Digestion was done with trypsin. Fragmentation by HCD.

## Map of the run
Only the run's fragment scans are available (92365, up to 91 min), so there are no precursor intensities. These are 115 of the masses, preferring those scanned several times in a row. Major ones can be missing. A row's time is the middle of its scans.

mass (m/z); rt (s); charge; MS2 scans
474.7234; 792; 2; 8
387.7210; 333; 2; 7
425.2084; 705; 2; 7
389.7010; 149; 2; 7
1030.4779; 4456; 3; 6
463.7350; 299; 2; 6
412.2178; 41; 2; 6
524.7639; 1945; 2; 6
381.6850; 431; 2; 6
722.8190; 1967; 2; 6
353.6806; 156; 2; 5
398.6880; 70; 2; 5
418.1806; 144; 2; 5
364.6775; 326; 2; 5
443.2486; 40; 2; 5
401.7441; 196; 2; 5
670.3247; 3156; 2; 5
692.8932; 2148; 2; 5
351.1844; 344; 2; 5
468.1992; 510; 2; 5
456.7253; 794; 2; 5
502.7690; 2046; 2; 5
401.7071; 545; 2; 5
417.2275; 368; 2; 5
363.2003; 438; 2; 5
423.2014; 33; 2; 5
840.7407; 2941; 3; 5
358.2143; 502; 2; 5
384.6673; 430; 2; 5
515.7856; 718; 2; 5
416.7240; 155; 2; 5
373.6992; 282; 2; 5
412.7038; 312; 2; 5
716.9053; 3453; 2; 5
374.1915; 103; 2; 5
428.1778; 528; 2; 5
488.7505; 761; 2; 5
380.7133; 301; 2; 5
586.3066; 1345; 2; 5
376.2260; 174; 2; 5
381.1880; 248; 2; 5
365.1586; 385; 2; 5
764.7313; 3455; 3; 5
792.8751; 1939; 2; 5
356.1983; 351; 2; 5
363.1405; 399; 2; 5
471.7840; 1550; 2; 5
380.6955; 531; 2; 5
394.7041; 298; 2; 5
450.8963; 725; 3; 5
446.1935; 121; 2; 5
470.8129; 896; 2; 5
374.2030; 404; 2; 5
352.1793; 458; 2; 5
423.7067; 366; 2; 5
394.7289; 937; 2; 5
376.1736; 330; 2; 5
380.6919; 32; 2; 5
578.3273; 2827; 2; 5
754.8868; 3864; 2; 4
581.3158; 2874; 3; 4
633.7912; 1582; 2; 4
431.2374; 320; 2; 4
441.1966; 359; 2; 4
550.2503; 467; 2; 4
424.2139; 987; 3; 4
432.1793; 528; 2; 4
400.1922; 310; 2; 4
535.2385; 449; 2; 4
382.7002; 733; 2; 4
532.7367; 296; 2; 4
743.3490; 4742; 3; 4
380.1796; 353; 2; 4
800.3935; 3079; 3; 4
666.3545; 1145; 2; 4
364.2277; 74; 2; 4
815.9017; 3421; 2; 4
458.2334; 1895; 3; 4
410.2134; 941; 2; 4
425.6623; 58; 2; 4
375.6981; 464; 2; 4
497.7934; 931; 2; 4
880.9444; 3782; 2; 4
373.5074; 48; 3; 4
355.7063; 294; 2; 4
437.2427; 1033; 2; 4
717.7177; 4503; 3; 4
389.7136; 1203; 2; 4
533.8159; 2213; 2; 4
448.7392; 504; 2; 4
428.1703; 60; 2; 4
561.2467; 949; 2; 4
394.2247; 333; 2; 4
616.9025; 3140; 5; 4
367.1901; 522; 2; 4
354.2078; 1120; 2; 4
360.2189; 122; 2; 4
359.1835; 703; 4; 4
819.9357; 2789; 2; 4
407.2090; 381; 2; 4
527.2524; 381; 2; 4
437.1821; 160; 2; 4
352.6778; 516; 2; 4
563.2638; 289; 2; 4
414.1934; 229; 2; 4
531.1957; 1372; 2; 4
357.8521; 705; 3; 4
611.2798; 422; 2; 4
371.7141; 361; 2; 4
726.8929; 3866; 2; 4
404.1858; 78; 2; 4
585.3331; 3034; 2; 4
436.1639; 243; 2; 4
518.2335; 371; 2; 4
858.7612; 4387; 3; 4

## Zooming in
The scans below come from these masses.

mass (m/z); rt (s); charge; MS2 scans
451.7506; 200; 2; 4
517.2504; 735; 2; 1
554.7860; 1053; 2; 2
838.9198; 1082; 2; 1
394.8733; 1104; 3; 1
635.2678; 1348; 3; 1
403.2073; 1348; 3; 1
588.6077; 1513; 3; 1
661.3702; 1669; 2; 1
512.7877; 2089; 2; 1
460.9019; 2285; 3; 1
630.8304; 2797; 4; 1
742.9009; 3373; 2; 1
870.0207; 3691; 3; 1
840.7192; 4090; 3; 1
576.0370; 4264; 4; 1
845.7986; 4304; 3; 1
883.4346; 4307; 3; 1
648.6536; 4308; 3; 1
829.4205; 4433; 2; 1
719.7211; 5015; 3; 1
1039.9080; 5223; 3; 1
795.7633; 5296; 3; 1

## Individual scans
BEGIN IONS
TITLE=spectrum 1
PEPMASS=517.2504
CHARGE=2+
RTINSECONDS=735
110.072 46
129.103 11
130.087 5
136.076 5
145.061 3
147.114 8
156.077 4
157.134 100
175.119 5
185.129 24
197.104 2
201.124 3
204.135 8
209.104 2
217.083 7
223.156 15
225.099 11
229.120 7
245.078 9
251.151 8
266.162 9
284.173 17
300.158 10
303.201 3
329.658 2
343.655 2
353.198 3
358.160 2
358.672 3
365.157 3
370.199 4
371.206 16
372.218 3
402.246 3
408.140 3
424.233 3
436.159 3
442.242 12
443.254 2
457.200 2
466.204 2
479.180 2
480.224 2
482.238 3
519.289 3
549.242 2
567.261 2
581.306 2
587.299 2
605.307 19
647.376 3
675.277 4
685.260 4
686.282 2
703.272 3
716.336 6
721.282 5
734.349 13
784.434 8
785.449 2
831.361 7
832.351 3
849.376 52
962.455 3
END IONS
Sequence: ALDEYASHK 0.99
Fragment matches: 147.114 -> y1; 284.173 -> y2; 371.206 -> y3; 442.242 -> y4; 605.307 -> y5; 734.349 -> y6; 849.376 -> y7; 962.455 -> y8; 185.129 -> b2; 300.158 -> b3; 129.103 -> y1-H2O; 130.087 -> y1-NH3; 266.162 -> y2-H2O; 353.198 -> y3-H2O; 424.233 -> y4-H2O; 587.299 -> y5-H2O; 716.336 -> y6-H2O; 358.672 -> y6-H2O^2+; 831.361 -> y7-H2O; 832.351 -> y7-NH3; 157.134 -> a2; 197.104 -> int SH-CO; 201.124 -> int LD-CO; 217.083 -> int DE-CO; 225.099 -> int SH; 229.120 -> int LD; 245.078 -> int DE; 358.160 -> int LDE; 408.140 -> int DEY; 479.180 -> int DEYA; 110.072 -> imm H; 136.076 -> imm Y

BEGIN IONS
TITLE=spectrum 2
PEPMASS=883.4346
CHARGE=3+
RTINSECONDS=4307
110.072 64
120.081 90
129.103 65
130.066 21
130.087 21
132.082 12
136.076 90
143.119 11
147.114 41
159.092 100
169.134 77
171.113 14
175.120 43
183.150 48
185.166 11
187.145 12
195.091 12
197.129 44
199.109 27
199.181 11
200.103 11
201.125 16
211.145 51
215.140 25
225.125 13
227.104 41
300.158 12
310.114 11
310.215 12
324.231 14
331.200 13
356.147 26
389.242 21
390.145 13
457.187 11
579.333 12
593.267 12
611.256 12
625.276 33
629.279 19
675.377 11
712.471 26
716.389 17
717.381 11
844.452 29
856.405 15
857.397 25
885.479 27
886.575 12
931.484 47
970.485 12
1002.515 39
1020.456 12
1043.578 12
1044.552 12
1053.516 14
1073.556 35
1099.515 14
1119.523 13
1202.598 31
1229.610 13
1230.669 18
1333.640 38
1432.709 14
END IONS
Sequence: PVPEETTAIDYVMEAASGAHFSGLR 0.90
Fragment matches: 175.120 -> y1; 579.333 -> y5; 716.389 -> y6; 844.452 -> y8; 931.484 -> y9; 1002.515 -> y10; 1073.556 -> y11; 1202.598 -> y12; 1333.640 -> y13; 1432.709 -> y14; 197.129 -> b2; 1053.516 -> b10; 169.134 -> a2; 143.119 -> int GL-CO; 171.113 -> int GL; 199.109 -> int PE-CO; 227.104 -> int PE; 300.158 -> int AID; 356.147 -> int PEE; 629.279 -> int PEETTA; 110.072 -> imm H; 120.081 -> imm F; 136.076 -> imm Y

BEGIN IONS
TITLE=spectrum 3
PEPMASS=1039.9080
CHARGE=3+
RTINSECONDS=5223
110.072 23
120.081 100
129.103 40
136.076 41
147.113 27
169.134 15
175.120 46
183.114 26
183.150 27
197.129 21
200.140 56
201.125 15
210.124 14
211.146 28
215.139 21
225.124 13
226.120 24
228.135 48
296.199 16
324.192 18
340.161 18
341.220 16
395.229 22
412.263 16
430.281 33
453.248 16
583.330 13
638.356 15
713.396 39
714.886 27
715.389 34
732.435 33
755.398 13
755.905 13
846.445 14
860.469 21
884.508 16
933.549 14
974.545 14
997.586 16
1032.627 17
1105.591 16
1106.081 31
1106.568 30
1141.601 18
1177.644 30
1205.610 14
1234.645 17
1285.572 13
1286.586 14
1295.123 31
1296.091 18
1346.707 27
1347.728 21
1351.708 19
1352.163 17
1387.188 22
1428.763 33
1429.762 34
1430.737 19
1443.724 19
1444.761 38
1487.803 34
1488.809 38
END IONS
Sequence: VFRPDGVILFSDILTPLSGMNIPFDIIK 0.90
Fragment matches: 147.113 -> y1; 732.435 -> y6; 1234.645 -> y11; 1347.728 -> y12; 1444.761 -> y13; 884.508 -> b8; 997.586 -> b9; 1346.707 -> b12; 1429.762 -> b26^2+; 129.103 -> y1-H2O; 715.389 -> y6-NH3; 120.081 -> imm F

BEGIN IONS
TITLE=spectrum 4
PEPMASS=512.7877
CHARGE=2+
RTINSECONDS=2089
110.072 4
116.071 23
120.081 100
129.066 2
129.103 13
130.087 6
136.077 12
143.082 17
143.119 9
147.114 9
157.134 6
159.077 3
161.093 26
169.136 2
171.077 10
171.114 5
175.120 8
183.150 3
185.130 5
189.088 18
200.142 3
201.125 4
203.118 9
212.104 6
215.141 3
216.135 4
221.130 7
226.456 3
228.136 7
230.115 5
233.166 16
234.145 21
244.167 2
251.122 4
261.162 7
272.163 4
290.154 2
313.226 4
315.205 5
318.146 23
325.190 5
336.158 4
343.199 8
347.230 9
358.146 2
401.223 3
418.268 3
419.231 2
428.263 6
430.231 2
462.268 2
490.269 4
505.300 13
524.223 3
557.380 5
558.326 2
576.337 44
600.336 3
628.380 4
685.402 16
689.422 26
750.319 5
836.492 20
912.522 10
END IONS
Sequence: STFIASAISK 0.99
Fragment matches: 147.114 -> y1; 234.145 -> y2; 347.230 -> y3; 418.268 -> y4; 505.300 -> y5; 576.337 -> y6; 689.422 -> y7; 836.492 -> y8; 189.088 -> b2; 336.158 -> b3; 129.103 -> y1-H2O; 130.087 -> y1-NH3; 216.135 -> y2-H2O; 558.326 -> y6-H2O; 171.077 -> b2-H2O; 318.146 -> b3-H2O; 161.093 -> a2; 157.134 -> int IA-CO; 159.077 -> int AS; 185.130 -> int IA; 201.125 -> int IS; 212.104 -> int ASA-H2O; 230.115 -> int ASA; 233.166 -> int FI-CO; 261.162 -> int FI; 272.163 -> int IAS; 343.199 -> int IASA; 419.231 -> int FIAS; 120.081 -> imm F

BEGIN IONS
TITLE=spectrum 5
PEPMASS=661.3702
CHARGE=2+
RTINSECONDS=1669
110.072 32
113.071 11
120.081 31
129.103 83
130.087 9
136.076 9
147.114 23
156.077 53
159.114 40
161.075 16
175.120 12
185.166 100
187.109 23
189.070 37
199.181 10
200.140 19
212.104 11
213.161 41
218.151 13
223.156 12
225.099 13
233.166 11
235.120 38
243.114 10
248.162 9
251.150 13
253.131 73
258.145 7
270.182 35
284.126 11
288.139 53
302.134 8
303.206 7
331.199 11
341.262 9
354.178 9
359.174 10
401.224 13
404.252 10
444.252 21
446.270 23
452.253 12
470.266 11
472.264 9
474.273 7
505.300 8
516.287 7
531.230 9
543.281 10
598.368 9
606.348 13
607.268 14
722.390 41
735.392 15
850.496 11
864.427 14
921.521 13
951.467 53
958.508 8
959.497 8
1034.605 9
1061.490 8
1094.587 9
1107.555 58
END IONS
Sequence: GMVLAKPGTITPH 0.99
Fragment matches: 156.077 -> y1; 253.131 -> y2; 354.178 -> y3; 722.390 -> y7; 921.521 -> y9; 1034.605 -> y10; 189.070 -> b2; 288.139 -> b3; 401.224 -> b4; 472.264 -> b5; 235.120 -> y2-H2O; 452.253 -> y9-H2O^2+; 161.075 -> a2; 470.266 -> int PGTIT; 110.072 -> imm H

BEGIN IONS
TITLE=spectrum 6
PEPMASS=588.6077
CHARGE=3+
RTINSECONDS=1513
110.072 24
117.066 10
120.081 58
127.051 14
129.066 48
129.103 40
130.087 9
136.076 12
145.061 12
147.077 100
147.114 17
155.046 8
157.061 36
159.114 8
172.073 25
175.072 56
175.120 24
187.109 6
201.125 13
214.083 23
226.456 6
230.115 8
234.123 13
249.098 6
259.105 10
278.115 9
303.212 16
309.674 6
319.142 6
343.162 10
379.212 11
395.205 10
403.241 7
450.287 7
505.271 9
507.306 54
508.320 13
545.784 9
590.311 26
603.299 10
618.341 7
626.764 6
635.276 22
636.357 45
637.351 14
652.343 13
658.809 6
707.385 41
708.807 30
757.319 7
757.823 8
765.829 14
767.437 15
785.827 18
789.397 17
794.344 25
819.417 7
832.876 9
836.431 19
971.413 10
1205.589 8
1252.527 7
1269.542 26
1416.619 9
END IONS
Sequence: VSDEQN(deam)GEHGWVHLR 0.70
Fragment matches: 175.120 -> y1; 767.437 -> y6; 545.784 -> y9^2+; 1205.589 -> y10; 603.299 -> y10^2+; 832.876 -> y14^2+; 187.109 -> b2; 507.306 -> y4-NH3; 658.809 -> y11-NH3^2+; 159.114 -> a2; 110.072 -> imm H

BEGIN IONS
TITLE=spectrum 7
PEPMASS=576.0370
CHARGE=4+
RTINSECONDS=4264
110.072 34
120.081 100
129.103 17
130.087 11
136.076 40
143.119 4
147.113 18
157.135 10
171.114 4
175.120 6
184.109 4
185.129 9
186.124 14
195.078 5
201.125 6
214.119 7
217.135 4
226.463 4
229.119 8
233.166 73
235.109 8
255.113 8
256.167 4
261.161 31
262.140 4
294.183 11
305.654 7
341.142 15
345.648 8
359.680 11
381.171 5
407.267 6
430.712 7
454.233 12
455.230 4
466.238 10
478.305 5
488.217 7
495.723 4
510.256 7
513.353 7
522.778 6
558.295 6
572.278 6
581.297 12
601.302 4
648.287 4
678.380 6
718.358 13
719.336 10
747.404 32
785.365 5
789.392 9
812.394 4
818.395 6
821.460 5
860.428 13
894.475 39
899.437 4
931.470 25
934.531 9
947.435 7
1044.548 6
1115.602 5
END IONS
Sequence: NPFVEHAVEYAIAAAHATFDK 0.99
Fragment matches: 147.113 -> y1; 262.140 -> y2; 510.256 -> y4; 581.297 -> y5; 718.358 -> y6; 359.680 -> y6^2+; 789.392 -> y7; 860.428 -> y8; 430.712 -> y8^2+; 931.470 -> y9; 466.238 -> y9^2+; 1044.548 -> y10; 522.778 -> y10^2+; 1115.602 -> y11; 558.295 -> y11^2+; 129.103 -> y1-H2O; 130.087 -> y1-NH3; 195.078 -> b2-NH3; 184.109 -> a2; 143.119 -> int AV-CO; 157.135 -> int AI-CO; 171.114 -> int AV; 185.129 -> int AI; 201.125 -> int VE-CO; 214.119 -> int AAA; 229.119 -> int VE; 235.109 -> int YA; 256.167 -> int AIA; 110.072 -> imm H; 120.081 -> imm F; 136.076 -> imm Y

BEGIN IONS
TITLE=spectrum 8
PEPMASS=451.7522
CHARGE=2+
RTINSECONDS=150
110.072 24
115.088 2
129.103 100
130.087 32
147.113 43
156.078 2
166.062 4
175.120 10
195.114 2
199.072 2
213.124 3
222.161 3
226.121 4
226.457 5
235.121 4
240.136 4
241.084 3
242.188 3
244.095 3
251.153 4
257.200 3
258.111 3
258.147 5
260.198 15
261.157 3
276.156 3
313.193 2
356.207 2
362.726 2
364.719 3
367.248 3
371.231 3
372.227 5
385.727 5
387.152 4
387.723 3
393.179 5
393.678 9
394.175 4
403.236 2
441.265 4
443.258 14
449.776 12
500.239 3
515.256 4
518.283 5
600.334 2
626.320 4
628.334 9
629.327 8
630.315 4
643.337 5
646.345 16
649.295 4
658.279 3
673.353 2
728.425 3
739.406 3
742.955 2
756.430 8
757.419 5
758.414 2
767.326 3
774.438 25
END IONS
Sequence: unassigned

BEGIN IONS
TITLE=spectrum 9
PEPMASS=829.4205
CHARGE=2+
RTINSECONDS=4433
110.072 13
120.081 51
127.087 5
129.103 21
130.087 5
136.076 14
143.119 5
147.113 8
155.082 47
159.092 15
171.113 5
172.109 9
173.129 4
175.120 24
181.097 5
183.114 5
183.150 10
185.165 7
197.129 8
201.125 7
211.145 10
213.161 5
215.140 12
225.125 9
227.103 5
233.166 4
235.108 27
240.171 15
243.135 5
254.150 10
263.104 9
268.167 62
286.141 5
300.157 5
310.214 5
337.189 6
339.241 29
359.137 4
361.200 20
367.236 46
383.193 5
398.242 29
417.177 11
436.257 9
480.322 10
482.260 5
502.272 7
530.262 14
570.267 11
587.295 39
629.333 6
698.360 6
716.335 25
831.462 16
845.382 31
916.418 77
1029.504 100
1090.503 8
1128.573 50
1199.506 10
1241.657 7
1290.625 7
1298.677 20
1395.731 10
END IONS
Sequence: DFPGLVIAEEPEWR 0.90
Fragment matches: 175.120 -> y1; 361.200 -> y2; 587.295 -> y4; 716.335 -> y5; 845.382 -> y6; 916.418 -> y7; 1029.504 -> y8; 1128.573 -> y9; 1241.657 -> y10; 1298.677 -> y11; 1395.731 -> y12; 263.104 -> b2; 417.177 -> b4; 530.262 -> b5; 629.333 -> b6; 570.267 -> y4-NH3; 235.108 -> a2; 502.272 -> a5; 127.087 -> int PG-CO; 143.119 -> int GL-CO; 155.082 -> int PG; 171.113 -> int GL; 185.165 -> int LV-CO; 213.161 -> int LV; 227.103 -> int EP; 268.167 -> int PGL; 367.236 -> int PGLV; 480.322 -> int PGLVI; 120.081 -> imm F; 159.092 -> imm W

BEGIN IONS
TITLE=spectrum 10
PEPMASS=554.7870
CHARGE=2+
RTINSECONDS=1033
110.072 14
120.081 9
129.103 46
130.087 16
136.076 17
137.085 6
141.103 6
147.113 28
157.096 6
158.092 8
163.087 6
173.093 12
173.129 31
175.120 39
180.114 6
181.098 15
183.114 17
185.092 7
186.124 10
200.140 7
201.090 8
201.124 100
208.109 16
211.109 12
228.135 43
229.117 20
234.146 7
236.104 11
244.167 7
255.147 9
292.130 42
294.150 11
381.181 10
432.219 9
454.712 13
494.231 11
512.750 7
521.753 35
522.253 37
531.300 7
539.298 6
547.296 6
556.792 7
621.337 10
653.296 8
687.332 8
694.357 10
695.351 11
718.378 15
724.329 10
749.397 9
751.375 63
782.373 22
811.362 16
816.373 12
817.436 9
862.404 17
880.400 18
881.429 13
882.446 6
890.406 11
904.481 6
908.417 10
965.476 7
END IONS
Sequence: LNVSNTVM(ox)SK 0.99
Fragment matches: 147.113 -> y1; 234.146 -> y2; 381.181 -> y3; 782.373 -> y7; 228.135 -> b2; 129.103 -> y1-H2O; 130.087 -> y1-NH3; 718.378 -> y7-CH4SO; 432.219 -> y8-H2O^2+; 211.109 -> b2-NH3; 200.140 -> a2

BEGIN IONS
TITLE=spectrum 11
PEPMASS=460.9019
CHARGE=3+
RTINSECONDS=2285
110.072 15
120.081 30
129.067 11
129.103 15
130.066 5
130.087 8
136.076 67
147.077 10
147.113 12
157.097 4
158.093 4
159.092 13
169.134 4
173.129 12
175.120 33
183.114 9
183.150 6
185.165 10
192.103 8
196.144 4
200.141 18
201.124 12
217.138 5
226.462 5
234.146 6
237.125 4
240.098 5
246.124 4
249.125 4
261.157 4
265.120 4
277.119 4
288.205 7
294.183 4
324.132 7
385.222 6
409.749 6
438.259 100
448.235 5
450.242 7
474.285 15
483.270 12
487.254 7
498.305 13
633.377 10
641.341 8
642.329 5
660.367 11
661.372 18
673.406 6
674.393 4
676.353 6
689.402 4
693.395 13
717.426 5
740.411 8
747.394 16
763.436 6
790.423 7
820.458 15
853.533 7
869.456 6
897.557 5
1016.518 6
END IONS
Sequence: YTVFEVSEHLR selected as M+1 0.90
Fragment matches: 175.120 -> y1; 288.205 -> y2; 641.341 -> y5; 740.411 -> y6; 869.456 -> y7; 1016.518 -> y8; 265.120 -> b2; 158.093 -> y1-NH3; 237.125 -> a2; 110.072 -> imm H; 120.081 -> imm F; 136.076 -> imm Y

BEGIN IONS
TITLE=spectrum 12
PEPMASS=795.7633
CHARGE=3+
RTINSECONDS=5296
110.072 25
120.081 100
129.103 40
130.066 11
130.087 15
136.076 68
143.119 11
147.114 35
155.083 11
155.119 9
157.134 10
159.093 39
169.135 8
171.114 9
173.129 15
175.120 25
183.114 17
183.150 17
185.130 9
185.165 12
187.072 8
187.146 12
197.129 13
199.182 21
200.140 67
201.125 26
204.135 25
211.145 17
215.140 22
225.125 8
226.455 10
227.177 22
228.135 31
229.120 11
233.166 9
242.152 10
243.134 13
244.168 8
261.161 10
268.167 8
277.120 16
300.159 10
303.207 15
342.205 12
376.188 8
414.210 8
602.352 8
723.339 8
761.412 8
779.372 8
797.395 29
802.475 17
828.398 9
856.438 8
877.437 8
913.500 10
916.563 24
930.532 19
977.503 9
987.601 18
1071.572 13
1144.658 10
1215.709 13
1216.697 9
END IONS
Sequence: NIWADDLAASLATLQSLEAVVGK 0.99
Fragment matches: 147.114 -> y1; 204.135 -> y2; 303.207 -> y3; 602.352 -> y6; 802.475 -> y8; 930.532 -> y9; 1144.658 -> y11; 1215.709 -> y12; 228.135 -> b2; 414.210 -> b3; 828.398 -> b7; 129.103 -> y1-H2O; 130.087 -> y1-NH3; 913.500 -> y9-NH3; 200.140 -> a2; 300.159 -> int DLA; 159.093 -> imm W

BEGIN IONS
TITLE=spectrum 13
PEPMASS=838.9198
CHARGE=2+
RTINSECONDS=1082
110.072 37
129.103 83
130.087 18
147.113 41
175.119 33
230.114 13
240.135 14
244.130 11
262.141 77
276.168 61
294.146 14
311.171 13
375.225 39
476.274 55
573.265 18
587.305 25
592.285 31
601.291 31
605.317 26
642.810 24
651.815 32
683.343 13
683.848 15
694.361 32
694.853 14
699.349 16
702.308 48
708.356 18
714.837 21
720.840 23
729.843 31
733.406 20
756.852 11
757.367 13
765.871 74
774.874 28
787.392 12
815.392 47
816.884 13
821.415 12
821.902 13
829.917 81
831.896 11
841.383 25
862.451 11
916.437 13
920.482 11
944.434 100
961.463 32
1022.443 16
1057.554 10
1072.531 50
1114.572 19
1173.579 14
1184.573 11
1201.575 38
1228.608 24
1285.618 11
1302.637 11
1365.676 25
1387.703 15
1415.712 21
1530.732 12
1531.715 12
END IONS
Sequence: ASREEEIEKETLDK 0.99
Fragment matches: 147.113 -> y1; 262.141 -> y2; 375.225 -> y3; 476.274 -> y4; 605.317 -> y5; 733.406 -> y6; 862.451 -> y7; 573.265 -> b5; 702.308 -> b6; 815.392 -> b7; 944.434 -> b8; 1072.531 -> b9; 1201.575 -> b10; 601.291 -> b10^2+; 651.815 -> b11^2+; 1415.712 -> b12; 708.356 -> b12^2+; 1530.732 -> b13; 765.871 -> b13^2+; 129.103 -> y1-H2O; 130.087 -> y1-NH3; 244.130 -> y2-H2O; 587.305 -> y5-H2O; 592.285 -> b10-H2O^2+; 642.810 -> b11-H2O^2+; 699.349 -> b12-H2O^2+; 787.392 -> a7; 916.437 -> a8; 1173.579 -> a10; 1387.703 -> a12; 829.917 -> prec-H2O^2+

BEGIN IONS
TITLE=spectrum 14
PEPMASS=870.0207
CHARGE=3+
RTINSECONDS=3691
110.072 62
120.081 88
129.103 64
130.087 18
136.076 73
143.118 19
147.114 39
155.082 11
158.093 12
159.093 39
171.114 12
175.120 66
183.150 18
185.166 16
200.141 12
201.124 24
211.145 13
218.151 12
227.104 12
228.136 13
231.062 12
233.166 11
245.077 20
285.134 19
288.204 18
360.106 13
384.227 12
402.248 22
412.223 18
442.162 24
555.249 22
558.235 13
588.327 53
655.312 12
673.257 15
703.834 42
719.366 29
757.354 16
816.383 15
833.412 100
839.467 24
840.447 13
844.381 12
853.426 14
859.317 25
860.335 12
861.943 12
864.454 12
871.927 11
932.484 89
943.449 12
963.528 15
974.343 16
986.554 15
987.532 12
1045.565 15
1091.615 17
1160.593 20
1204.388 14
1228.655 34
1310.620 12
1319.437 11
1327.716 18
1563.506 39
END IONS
Sequence: FHGSEDGEDDDDEDIVNMWNLR 0.99
Fragment matches: 175.120 -> y1; 288.204 -> y2; 402.248 -> y3; 588.327 -> y4; 719.366 -> y5; 833.412 -> y6; 932.484 -> y7; 1045.565 -> y8; 1160.593 -> y9; 285.134 -> b2; 558.235 -> b5; 673.257 -> b6; 859.317 -> b8; 974.343 -> b9; 1319.437 -> b12; 1563.506 -> b14; 158.093 -> y1-NH3; 816.383 -> y6-NH3; 200.141 -> int NL-CO; 228.136 -> int NL; 231.062 -> int DD; 245.077 -> int ED; 360.106 -> int EDD; 110.072 -> imm H; 120.081 -> imm F; 159.093 -> imm W

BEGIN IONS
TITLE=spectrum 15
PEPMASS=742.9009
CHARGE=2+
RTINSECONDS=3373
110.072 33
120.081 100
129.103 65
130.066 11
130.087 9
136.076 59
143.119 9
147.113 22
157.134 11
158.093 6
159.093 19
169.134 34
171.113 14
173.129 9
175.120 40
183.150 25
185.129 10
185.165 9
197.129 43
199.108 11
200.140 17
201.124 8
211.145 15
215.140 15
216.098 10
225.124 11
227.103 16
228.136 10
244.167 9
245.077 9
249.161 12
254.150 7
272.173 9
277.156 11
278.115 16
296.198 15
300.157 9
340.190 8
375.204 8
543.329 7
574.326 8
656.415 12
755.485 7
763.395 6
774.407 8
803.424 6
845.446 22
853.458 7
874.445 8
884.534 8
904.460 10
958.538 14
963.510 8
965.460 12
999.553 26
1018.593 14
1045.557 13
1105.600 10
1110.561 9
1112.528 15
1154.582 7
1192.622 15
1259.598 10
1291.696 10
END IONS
Sequence: EDLKDEVLASIPR 0.90
Fragment matches: 175.120 -> y1; 272.173 -> y2; 543.329 -> y5; 656.415 -> y6; 755.485 -> y7; 884.534 -> y8; 999.553 -> y9; 245.077 -> b2; 158.093 -> y1-NH3

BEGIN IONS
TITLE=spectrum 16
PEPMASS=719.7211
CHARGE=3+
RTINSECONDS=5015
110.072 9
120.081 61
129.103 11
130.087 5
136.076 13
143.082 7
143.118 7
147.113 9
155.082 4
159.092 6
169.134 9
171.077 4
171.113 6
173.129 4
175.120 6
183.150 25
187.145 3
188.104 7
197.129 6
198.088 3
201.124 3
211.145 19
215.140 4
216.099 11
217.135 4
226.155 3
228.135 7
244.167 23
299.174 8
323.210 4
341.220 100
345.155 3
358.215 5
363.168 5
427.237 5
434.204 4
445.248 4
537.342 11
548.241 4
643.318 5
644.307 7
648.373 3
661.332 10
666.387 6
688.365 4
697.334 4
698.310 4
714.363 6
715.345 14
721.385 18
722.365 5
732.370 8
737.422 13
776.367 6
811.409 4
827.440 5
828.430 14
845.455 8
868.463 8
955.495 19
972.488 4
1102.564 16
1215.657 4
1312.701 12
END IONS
Sequence: NTFANLALPLFSMAEPVPPK 0.99
Fragment matches: 147.113 -> y1; 244.167 -> y2; 341.220 -> y3; 171.113 -> y3^2+; 537.342 -> y5; 666.387 -> y6; 737.422 -> y7; 868.463 -> y8; 955.495 -> y9; 1102.564 -> y10; 1215.657 -> y11; 1312.701 -> y12; 216.099 -> b2; 363.168 -> b3; 434.204 -> b4; 661.332 -> b6; 732.370 -> b7; 845.455 -> b8; 129.103 -> y1-H2O; 130.087 -> y1-NH3; 226.155 -> y2-H2O; 323.210 -> y3-H2O; 648.373 -> y6-H2O; 198.088 -> b2-H2O; 345.155 -> b3-H2O; 643.318 -> b6-H2O; 644.307 -> b6-NH3; 714.363 -> b7-H2O; 715.345 -> b7-NH3; 827.440 -> b8-H2O; 828.430 -> b8-NH3; 188.104 -> a2; 169.134 -> int PV-CO; 183.150 -> int LP-CO; 197.129 -> int PV; 211.145 -> int LP; 228.135 -> int NL; 299.174 -> int ANL; 358.215 -> int PLF; 445.248 -> int PLFS; 120.081 -> imm F

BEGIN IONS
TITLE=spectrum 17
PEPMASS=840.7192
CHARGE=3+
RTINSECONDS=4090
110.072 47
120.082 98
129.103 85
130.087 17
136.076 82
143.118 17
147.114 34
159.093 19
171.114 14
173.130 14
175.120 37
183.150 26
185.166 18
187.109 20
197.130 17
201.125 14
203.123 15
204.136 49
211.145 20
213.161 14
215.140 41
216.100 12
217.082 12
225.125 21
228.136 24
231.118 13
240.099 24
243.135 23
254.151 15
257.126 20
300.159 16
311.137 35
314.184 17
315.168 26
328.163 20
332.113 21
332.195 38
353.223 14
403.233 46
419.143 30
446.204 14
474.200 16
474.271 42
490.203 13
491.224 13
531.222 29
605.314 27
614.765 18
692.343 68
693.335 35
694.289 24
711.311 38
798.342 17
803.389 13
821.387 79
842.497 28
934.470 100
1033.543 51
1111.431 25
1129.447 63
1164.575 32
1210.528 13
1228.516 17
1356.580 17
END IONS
Sequence: QQAYGYSSEDVQMVIESMAAQGK 0.99
Fragment matches: 147.114 -> y1; 204.136 -> y2; 332.195 -> y3; 403.233 -> y4; 474.271 -> y5; 605.314 -> y6; 692.343 -> y7; 821.387 -> y8; 934.470 -> y9; 1033.543 -> y10; 1164.575 -> y11; 257.126 -> b2; 328.163 -> b3; 491.224 -> b4; 711.311 -> b6; 798.342 -> b7; 1129.447 -> b10; 1228.516 -> b11; 1356.580 -> b12; 129.103 -> y1-H2O; 130.087 -> y1-NH3; 187.109 -> y2-NH3; 314.184 -> y3-H2O; 315.168 -> y3-NH3; 240.099 -> b2-NH3; 311.137 -> b3-NH3; 474.200 -> b4-NH3; 531.222 -> b5-NH3; 694.289 -> b6-NH3; 1111.431 -> b10-H2O; 185.166 -> int VI-CO; 203.123 -> int MV-CO; 213.161 -> int VI; 215.140 -> int IE-CO; 217.082 -> int SE; 225.125 -> int IE-H2O; 228.136 -> int VQ; 231.118 -> int MV; 243.135 -> int IE; 332.113 -> int SED; 419.143 -> int SSED; 136.076 -> imm Y

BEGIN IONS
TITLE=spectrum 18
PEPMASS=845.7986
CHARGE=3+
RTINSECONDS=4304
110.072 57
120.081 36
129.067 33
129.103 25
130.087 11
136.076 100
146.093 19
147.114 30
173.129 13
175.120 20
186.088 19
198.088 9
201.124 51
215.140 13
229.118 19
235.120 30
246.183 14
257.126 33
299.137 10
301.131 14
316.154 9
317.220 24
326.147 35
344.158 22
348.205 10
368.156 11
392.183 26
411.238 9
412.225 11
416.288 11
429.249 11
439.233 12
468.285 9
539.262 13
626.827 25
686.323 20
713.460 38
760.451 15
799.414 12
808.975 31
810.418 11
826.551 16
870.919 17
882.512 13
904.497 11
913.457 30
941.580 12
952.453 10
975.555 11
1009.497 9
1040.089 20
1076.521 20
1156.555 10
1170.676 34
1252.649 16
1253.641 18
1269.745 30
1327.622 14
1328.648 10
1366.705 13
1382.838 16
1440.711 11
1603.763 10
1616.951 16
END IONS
Sequence: AGQSIESVFPHLVTQDLPSLVAVK 0.99
Fragment matches: 147.114 -> y1; 246.183 -> y2; 317.220 -> y3; 416.288 -> y4; 713.460 -> y7; 826.551 -> y8; 941.580 -> y9; 1170.676 -> y11; 1269.745 -> y12; 1382.838 -> y13; 760.451 -> y14^2+; 1616.951 -> y15; 808.975 -> y15^2+; 882.512 -> y16^2+; 975.555 -> y18^2+; 1040.089 -> y19^2+; 129.067 -> b2; 257.126 -> b3; 344.158 -> b4; 129.103 -> y1-H2O; 130.087 -> y1-NH3; 326.147 -> b4-H2O; 439.233 -> b5-H2O; 173.129 -> int SI-CO; 186.088 -> int GQ; 201.124 -> int SI; 229.118 -> int DL; 235.120 -> int PH; 316.154 -> int ESV; 348.205 -> int PHL; 468.285 -> int PSLVA; 110.072 -> imm H; 120.081 -> imm F

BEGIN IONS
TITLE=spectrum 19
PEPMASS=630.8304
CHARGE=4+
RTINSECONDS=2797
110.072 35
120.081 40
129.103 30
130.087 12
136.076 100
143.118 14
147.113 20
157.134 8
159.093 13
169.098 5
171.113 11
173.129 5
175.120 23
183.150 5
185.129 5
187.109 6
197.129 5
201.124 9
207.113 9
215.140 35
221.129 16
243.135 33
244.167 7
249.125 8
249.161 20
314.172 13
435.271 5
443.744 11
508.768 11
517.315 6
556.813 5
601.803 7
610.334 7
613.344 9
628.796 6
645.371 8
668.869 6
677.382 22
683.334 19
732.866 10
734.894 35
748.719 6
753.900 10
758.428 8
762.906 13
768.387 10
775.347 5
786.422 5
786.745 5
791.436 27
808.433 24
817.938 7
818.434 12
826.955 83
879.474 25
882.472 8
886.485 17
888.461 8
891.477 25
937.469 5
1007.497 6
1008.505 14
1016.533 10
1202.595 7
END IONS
Sequence: YLDRPLQVAVYGEHAYQATVAR 0.99
Fragment matches: 175.120 -> y1; 517.315 -> y5; 645.371 -> y6; 808.433 -> y7; 879.474 -> y8; 1016.533 -> y9; 508.768 -> y9^2+; 1202.595 -> y11; 601.803 -> y11^2+; 683.334 -> y12^2+; 732.866 -> y13^2+; 768.387 -> y14^2+; 748.719 -> y20^3+; 786.422 -> y21^3+; 758.428 -> b6; 886.485 -> b7; 443.744 -> b7^2+; 314.172 -> b5-H2O^2+; 249.161 -> a2; 110.072 -> imm H; 136.076 -> imm Y

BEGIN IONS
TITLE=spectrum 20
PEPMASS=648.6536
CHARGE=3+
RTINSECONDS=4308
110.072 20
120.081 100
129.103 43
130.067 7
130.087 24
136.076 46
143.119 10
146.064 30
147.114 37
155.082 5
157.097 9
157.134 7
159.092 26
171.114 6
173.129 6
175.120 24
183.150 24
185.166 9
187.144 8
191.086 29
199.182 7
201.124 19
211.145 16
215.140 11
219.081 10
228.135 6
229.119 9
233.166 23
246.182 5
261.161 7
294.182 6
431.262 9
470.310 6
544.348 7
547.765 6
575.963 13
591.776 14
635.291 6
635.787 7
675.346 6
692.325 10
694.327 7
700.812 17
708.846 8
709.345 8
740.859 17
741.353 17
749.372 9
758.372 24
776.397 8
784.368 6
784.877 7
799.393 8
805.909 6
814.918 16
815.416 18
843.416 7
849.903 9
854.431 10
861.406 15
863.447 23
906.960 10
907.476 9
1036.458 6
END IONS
Sequence: MSPLVSELNLYDIANVK plus a calcium ion in place of two protons (+37.947 Da), site not determined 0.90
Fragment matches: 147.114 -> y1; 246.182 -> y2; 431.262 -> y4; 544.348 -> y5; 708.846 -> y12^2+; 758.372 -> y13^2+; 814.918 -> y14^2+; 863.447 -> y15^2+; 575.963 -> y15^3+; 906.960 -> y16^2+; 219.081 -> b2; 129.103 -> y1-H2O; 130.087 -> y1-NH3; 749.372 -> y13-H2O^2+; 805.909 -> y14-H2O^2+; 854.431 -> y15-H2O^2+; 191.086 -> a2; 136.076 -> imm Y; 709.345 -> y12^2+ iso1; 815.416 -> y14^2+ iso1

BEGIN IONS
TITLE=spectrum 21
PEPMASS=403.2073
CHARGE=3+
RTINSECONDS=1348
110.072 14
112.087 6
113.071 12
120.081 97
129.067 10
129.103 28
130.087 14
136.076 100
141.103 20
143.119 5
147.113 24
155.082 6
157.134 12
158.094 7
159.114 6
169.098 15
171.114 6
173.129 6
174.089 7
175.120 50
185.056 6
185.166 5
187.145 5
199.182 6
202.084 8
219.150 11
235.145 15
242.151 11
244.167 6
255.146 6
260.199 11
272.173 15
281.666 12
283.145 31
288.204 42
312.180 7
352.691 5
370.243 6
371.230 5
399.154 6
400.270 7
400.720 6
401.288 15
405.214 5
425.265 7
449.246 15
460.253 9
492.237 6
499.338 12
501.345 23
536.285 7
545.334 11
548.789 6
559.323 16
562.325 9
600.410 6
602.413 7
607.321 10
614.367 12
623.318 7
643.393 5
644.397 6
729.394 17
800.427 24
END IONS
Sequence: FYPADDVKPR 0.99
Fragment matches: 175.120 -> y1; 272.173 -> y2; 400.270 -> y3; 499.338 -> y4; 614.367 -> y5; 729.394 -> y6; 800.427 -> y7; 400.720 -> y7^2+; 449.246 -> y8^2+; 158.094 -> y1-NH3; 255.146 -> y2-NH3; 283.145 -> a2; 141.103 -> int PA-CO; 169.098 -> int PA; 399.154 -> int PADD; 112.087 -> imm R-NH3; 120.081 -> imm F; 136.076 -> imm Y

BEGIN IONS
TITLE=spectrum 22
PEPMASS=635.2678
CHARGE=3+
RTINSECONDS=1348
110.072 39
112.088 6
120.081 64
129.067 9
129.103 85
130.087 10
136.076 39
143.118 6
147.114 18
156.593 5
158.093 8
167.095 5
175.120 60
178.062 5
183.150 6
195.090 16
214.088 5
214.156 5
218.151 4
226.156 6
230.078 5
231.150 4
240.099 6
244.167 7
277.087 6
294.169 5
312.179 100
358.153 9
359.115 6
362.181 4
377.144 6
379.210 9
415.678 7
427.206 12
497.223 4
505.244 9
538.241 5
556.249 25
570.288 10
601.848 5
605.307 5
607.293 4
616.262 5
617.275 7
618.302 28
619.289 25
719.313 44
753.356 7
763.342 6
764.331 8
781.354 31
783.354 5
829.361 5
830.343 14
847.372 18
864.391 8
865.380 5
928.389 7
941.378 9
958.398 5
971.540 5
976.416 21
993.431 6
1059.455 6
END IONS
Sequence: KFNDEFM(ox)EQYEDHR 0.99
Fragment matches: 175.120 -> y1; 312.179 -> y2; 156.593 -> y2^2+; 427.206 -> y3; 556.249 -> y4; 719.313 -> y5; 847.372 -> y6; 976.416 -> y7; 505.244 -> b4; 781.354 -> b6; 928.389 -> b7; 158.093 -> y1-NH3; 294.169 -> y2-H2O; 538.241 -> y4-H2O; 829.361 -> y6-H2O; 830.343 -> y6-NH3; 415.678 -> y6-NH3^2+; 958.398 -> y7-H2O; 1059.455 -> y8-CH4SO; 763.342 -> b6-H2O; 764.331 -> b6-NH3; 864.391 -> b7-CH4SO; 993.431 -> b8-CH4SO; 753.356 -> a6; 230.078 -> int ND; 277.087 -> int M(ox)E; 377.144 -> int FND; 110.072 -> imm H; 112.088 -> imm R-NH3; 120.081 -> imm F; 136.076 -> imm Y

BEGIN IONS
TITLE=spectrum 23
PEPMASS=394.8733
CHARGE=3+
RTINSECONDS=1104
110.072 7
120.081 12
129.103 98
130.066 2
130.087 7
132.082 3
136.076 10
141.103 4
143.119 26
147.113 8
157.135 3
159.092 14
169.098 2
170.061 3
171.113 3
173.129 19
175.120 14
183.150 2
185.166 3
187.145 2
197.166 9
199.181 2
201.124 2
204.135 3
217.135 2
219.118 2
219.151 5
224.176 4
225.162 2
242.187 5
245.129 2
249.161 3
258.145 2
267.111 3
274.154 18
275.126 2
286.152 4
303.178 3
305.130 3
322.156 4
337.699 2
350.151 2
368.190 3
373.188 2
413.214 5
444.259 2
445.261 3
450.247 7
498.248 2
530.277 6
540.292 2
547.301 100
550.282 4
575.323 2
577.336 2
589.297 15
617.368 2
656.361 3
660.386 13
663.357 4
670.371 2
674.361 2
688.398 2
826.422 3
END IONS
Sequence: GLWYLHHEK 0.95
Fragment matches: 147.113 -> y1; 413.214 -> y3; 663.357 -> y5; 826.422 -> y6; 171.113 -> b2; 129.103 -> y1-H2O; 130.087 -> y1-NH3; 258.145 -> y2-H2O; 130.066 -> y2-NH3^2+; 498.248 -> y7-NH3^2+; 143.119 -> a2; 110.072 -> imm H; 136.076 -> imm Y; 159.092 -> imm W

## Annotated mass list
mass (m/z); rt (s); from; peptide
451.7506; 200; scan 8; unknown
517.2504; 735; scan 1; ALDEYASHK
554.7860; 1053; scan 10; LNVSNTVM(ox)SK
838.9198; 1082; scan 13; ASREEEIEKETLDK
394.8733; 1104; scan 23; GLWYLHHEK
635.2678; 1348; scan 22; KFNDEFM(ox)EQYEDHR
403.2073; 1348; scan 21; FYPADDVKPR
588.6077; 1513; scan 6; VSDEQN(deam)GEHGWVHLR (uncertain)
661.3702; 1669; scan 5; GMVLAKPGTITPH
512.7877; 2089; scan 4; STFIASAISK
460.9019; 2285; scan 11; YTVFEVSEHLR selected as M+1
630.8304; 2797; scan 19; YLDRPLQVAVYGEHAYQATVAR
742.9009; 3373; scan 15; EDLKDEVLASIPR
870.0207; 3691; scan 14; FHGSEDGEDDDDEDIVNMWNLR
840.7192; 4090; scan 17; QQAYGYSSEDVQMVIESMAAQGK
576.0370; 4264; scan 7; NPFVEHAVEYAIAAAHATFDK
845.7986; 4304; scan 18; AGQSIESVFPHLVTQDLPSLVAVK
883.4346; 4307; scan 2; PVPEETTAIDYVMEAASGAHFSGLR
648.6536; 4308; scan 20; MSPLVSELNLYDIANVK with a calcium ion in place of two protons (+37.947 Da); the site is not settled
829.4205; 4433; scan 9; DFPGLVIAEEPEWR
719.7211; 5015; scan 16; NTFANLALPLFSMAEPVPPK
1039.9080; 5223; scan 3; VFRPDGVILFSDILTPLSGMNIPFDIIK
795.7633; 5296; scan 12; NIWADDLAASLATLQSLEAVVGK